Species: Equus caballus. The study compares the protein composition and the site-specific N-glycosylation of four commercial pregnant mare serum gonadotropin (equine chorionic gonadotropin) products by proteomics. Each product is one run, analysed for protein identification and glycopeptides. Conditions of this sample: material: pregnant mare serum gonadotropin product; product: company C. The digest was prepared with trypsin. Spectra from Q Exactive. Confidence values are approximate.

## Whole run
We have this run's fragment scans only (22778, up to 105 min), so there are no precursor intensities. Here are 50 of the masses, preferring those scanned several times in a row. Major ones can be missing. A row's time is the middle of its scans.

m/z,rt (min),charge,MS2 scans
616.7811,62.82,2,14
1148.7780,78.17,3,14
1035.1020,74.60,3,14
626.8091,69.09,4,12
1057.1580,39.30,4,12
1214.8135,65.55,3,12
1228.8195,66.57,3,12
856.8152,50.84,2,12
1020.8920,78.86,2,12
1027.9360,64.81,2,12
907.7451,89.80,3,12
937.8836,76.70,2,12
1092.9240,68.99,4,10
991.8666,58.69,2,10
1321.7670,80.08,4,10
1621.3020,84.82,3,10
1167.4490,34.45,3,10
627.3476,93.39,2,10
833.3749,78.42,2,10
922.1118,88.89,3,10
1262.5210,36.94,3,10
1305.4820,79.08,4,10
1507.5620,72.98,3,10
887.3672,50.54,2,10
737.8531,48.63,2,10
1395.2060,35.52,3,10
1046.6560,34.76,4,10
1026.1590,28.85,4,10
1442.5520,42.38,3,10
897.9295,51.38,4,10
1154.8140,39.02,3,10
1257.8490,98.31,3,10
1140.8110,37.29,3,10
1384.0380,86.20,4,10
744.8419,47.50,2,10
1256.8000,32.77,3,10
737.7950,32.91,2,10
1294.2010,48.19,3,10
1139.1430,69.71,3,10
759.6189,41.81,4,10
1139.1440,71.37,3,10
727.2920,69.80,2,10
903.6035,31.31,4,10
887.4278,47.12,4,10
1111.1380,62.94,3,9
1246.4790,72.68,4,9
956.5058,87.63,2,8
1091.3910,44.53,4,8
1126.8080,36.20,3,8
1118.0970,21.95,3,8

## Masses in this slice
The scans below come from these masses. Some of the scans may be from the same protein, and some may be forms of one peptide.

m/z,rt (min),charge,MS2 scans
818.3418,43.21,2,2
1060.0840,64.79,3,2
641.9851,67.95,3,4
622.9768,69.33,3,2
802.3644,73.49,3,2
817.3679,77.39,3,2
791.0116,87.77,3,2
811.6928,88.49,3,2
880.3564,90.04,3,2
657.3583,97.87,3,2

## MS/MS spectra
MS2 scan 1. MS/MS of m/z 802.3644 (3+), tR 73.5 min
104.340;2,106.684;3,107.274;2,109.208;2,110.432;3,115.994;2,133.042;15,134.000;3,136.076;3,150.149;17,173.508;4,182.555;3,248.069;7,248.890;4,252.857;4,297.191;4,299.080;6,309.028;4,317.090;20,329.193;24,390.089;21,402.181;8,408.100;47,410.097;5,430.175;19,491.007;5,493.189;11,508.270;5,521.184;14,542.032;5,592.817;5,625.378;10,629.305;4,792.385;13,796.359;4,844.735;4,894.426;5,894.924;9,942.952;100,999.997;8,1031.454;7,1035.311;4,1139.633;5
Peak annotations:
133.042  a1
248.069  b2
297.191  int. PAK
329.193  y3
390.089  b3-H2O
408.100  b3
493.189  a4
521.184  b4
625.378  y6
792.385  y15++
796.359  precursor-H2O+++
894.426  y17++
894.924  y17++ M+1
942.952  y18++
Possible peptides: {"C[Carbamidomethyl]SC[Carbamidomethyl]LPGFSSPTGNDWNPAKPGR": "90%"}
Source protein: EGF-like module receptor 1 (ADGRE1, A0A9L0RX35)

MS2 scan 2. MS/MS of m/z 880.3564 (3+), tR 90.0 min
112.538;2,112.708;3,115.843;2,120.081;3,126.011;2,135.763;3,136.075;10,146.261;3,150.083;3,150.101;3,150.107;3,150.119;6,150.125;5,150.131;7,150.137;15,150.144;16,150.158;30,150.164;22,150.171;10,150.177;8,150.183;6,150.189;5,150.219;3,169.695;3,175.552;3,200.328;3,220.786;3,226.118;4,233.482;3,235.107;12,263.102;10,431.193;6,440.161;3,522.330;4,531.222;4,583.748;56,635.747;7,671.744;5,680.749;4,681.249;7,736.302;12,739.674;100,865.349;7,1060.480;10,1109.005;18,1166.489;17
Peak annotations:
120.081  immonium F
431.193  int. PGFE
531.222  b5-H2O
583.748  y10++
736.302  y6
865.349  y7
1166.489  y10
Possible peptides: {"QTGDFTFEC[Carbamidomethyl]NC[Carbamidomethyl]LPGFEGNTC[Carbamidomethyl]ER": "60%"}
Source protein: Neurogenic locus notch homolog protein 2 (NOTCH2, A0A9L0RJG7), if the peptide is right

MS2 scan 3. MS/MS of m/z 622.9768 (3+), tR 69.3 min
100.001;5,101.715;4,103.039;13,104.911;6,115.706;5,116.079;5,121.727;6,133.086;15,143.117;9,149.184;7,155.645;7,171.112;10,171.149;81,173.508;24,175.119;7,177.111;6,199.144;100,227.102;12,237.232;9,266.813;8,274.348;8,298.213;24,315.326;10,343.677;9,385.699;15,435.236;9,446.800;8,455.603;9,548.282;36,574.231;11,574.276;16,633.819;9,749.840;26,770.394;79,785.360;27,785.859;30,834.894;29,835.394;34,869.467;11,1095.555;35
Peak annotations:
143.117  int. VA-CO
171.112  int. VA
171.149  a2
175.119  y1
199.144  b2
227.102  int. PE
298.213  b3
385.699  y6++
435.236  y7++
548.282  y9++
574.276  y4
633.819  y11++
749.840  y13++
770.394  y6
785.360  y14++
785.859  y14++ M+1
834.894  y15++
835.394  y15++ M+1
869.467  y7
1095.555  y9
Possible peptides: {"VVVACEGNPEVPVHFDR": "99%"}
Source protein: Ribonuclease 4 (RNASE4, W0UVF5)

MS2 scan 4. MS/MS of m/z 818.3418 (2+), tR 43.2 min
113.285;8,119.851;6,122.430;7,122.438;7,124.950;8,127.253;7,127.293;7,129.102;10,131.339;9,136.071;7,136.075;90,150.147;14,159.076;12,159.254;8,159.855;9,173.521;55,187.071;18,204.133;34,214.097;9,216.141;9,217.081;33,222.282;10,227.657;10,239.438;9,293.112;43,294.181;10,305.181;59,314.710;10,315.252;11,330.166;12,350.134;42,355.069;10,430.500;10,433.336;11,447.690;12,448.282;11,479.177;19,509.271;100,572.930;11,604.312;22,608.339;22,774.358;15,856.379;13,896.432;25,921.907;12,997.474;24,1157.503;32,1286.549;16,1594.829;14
Peak annotations:
129.102  y1-H2O
136.075  immonium Y
159.076  a2
187.071  b2
204.133  y2
293.112  int. YE
305.181  y3
350.134  b3
479.177  b4
509.271  y5
608.339  y6
896.432  y8
997.474  y9
1157.503  y10
1286.549  y11
Possible peptides: {"DAYEC[Carbamidomethyl]TC[Carbamidomethyl]QVGFTGK": "99%"}
Source protein: Neurogenic locus notch homolog protein 2 (NOTCH2, A0A9L0RJG7)

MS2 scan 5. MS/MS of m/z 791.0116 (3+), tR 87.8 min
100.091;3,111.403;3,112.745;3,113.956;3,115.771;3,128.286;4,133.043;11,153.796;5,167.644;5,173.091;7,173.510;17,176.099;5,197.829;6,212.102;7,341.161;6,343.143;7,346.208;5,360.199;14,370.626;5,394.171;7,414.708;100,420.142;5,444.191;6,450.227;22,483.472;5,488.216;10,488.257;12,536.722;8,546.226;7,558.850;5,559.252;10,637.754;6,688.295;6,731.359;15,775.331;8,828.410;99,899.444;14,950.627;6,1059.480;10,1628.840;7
Peak annotations:
133.043  immonium C(cam)
173.091  a2
212.102  int. PN
341.161  int. PGW
360.199  y3
394.171  b4-H2O
414.708  y7++
450.227  y8++
488.216  int. PNFE
488.257  y4
559.252  b5
688.295  b6
731.359  y6
775.331  b7
828.410  y7
899.444  y8
1059.480  y9
Possible peptides: {"EAPNFESYTC[Carbamidomethyl]LC[Carbamidomethyl]APGWQGQR": "90%"}
Source protein: Neurogenic locus notch homolog protein 2 (NOTCH2, A0A9L0RJG7)

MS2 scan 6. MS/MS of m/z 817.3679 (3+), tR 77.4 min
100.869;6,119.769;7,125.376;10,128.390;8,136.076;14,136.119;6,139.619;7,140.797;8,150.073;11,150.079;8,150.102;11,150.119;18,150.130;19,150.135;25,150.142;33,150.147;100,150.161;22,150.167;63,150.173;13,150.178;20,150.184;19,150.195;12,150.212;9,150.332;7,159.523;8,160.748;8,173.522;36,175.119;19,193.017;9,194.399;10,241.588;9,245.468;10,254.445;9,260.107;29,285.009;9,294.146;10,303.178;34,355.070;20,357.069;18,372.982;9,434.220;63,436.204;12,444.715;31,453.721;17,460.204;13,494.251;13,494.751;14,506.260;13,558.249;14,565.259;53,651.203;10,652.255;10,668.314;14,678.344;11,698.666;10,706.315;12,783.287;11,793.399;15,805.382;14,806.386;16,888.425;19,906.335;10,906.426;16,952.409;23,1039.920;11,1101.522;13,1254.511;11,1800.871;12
Peak annotations:
136.076  immonium Y
175.119  y1
303.178  y2
434.220  y3
444.715  b8-H2O++
453.721  b8++
494.251  b9-H2O++
494.751  b9-H2O++ M+1
558.249  y8++
565.259  y4
668.314  b13++
678.344  y5
706.315  b6
805.382  b7
888.425  b8-H2O
906.426  b8
952.409  y7
Possible peptides: {"QHVDPEVTVGSDAYC[Carbamidomethyl]NLMMQR": "99%"}
Source protein: Ribonuclease 4 (RNASE4, W0UVF5)

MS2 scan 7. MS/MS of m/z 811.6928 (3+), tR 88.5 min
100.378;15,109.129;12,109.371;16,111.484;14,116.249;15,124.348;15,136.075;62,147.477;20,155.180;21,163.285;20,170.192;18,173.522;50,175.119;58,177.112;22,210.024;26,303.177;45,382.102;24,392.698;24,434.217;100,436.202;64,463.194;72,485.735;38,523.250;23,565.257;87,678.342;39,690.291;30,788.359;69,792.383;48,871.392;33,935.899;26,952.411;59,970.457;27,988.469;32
Relative to scan 6, this peptide measures about 17.03 Da lighter. Recurring here: that scan's y1, y2, y3, y4, y5 and y7. Moved by the same mass: scan 6's b7 to 788.359.
Peak annotations:
136.075  immonium Y
175.119  y1
303.177  y2
434.217  y3
436.202  b8-H2O++
463.194  b4
485.735  b9-H2O++
523.250  b10++
565.257  y4
678.342  y5
788.359  b7
792.383  y6
871.392  b8-H2O
952.411  y7
970.457  b9-H2O
988.469  b9
Possible peptides: {"[Gln->pyro-Glu]-QHVDPEVTVGSDAYC[Carbamidomethyl]NLMMQR": "99%"}
Source protein: Ribonuclease 4 (RNASE4, W0UVF5)

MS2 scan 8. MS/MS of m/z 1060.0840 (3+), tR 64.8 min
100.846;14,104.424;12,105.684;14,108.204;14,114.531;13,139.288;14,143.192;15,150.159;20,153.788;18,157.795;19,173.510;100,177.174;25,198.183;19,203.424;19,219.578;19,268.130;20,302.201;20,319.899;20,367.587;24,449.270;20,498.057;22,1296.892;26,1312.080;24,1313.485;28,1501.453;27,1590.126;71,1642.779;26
Peak annotations: no ion series assigned
Possible peptides: no reliable match

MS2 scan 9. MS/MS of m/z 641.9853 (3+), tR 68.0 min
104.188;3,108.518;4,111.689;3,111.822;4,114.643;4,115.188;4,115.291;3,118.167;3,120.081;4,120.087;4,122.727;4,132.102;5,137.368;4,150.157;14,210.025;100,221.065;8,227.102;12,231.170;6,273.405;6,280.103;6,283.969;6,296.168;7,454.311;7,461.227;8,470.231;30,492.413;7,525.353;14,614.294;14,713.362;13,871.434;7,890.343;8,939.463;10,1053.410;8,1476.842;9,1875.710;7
Peak annotations:
120.081  immonium F
454.311  b4
461.227  y8-H2O++
470.231  y8++
525.353  b5
614.294  y5
713.362  y6
871.434  b8
939.463  y8
Possible peptides: {"RVVVAC[Carbamidomethyl]EGNPEVPVHFD": "90%"}
Source protein: Ribonuclease 4 (RNASE4, W0UVF5)

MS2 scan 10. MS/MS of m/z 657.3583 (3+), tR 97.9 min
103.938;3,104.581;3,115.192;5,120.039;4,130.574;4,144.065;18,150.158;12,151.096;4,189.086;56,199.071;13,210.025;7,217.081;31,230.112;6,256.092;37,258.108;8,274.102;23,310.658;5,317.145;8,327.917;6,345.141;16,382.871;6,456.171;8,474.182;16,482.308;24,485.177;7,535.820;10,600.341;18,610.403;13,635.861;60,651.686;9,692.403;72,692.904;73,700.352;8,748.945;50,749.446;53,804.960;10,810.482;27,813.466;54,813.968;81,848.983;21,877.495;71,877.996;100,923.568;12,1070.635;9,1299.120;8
Peak annotations:
189.086  a2
199.071  b2-H2O
217.081  b2
230.112  int. TGA
256.092  b3-H2O
258.108  int. GAE
274.102  b3
317.145  a4
345.141  b4
456.171  b5-H2O
474.182  b5
482.308  y4
535.820  y9++
600.341  y10++
610.403  y5
635.861  y11++
651.686  precursor-NH3+++
692.403  y12++
692.904  y12++ M+1
700.352  b7
748.945  y13++
749.446  y13++ M+1
804.960  y14-NH3++
810.482  y7
813.466  y14++
813.968  y14++ M+1
848.983  y15++
877.495  y16++
877.996  y16++ M+1
923.568  y8
1070.635  y9
Possible peptides: {"DTGAELLAEFLAEKPLPR": "99%"}
Source protein: Sulfhydryl oxidase (QSOX1, A0A9L0S1K0)

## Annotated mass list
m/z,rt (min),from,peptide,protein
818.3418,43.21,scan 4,DAYEC[Carbamidomethyl]TC[Carbamidomethyl]QVGFTGK,NOTCH2
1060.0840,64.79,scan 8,unassigned,-
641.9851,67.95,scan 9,RVVVAC[Carbamidomethyl]EGNPEVPVHFD,RNASE4
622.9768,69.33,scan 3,VVVACEGNPEVPVHFDR,RNASE4
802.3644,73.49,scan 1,C[Carbamidomethyl]SC[Carbamidomethyl]LPGFSSPTGNDWNPAKPGR,ADGRE1
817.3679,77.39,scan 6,QHVDPEVTVGSDAYC[Carbamidomethyl]NLMMQR,RNASE4
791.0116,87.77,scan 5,EAPNFESYTC[Carbamidomethyl]LC[Carbamidomethyl]APGWQGQR,NOTCH2
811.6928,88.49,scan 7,[Gln->pyro-Glu]-QHVDPEVTVGSDAYC[Carbamidomethyl]NLMMQR,RNASE4
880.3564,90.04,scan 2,QTGDFTFEC[Carbamidomethyl]NC[Carbamidomethyl]LPGFEGNTC[Carbamidomethyl]ER (uncertain),"NOTCH2, if the peptide is right"
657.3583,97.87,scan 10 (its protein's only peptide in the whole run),DTGAELLAEFLAEKPLPR,QSOX1 (rests on one peptide)

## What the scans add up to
- Scans 3, 6, 7 and 9: 3 peptides of Ribonuclease 4 (RNASE4, W0UVF5). These scans cover residues 39-59 and 130-147 of its 147 residues.
- Scans 4 and 5: 2 peptides of Neurogenic locus notch homolog protein 2 (NOTCH2, A0A9L0RJG7). These scans cover residues 127-140 and 850-869 of its 2471 residues. Scan 2 may belong here too.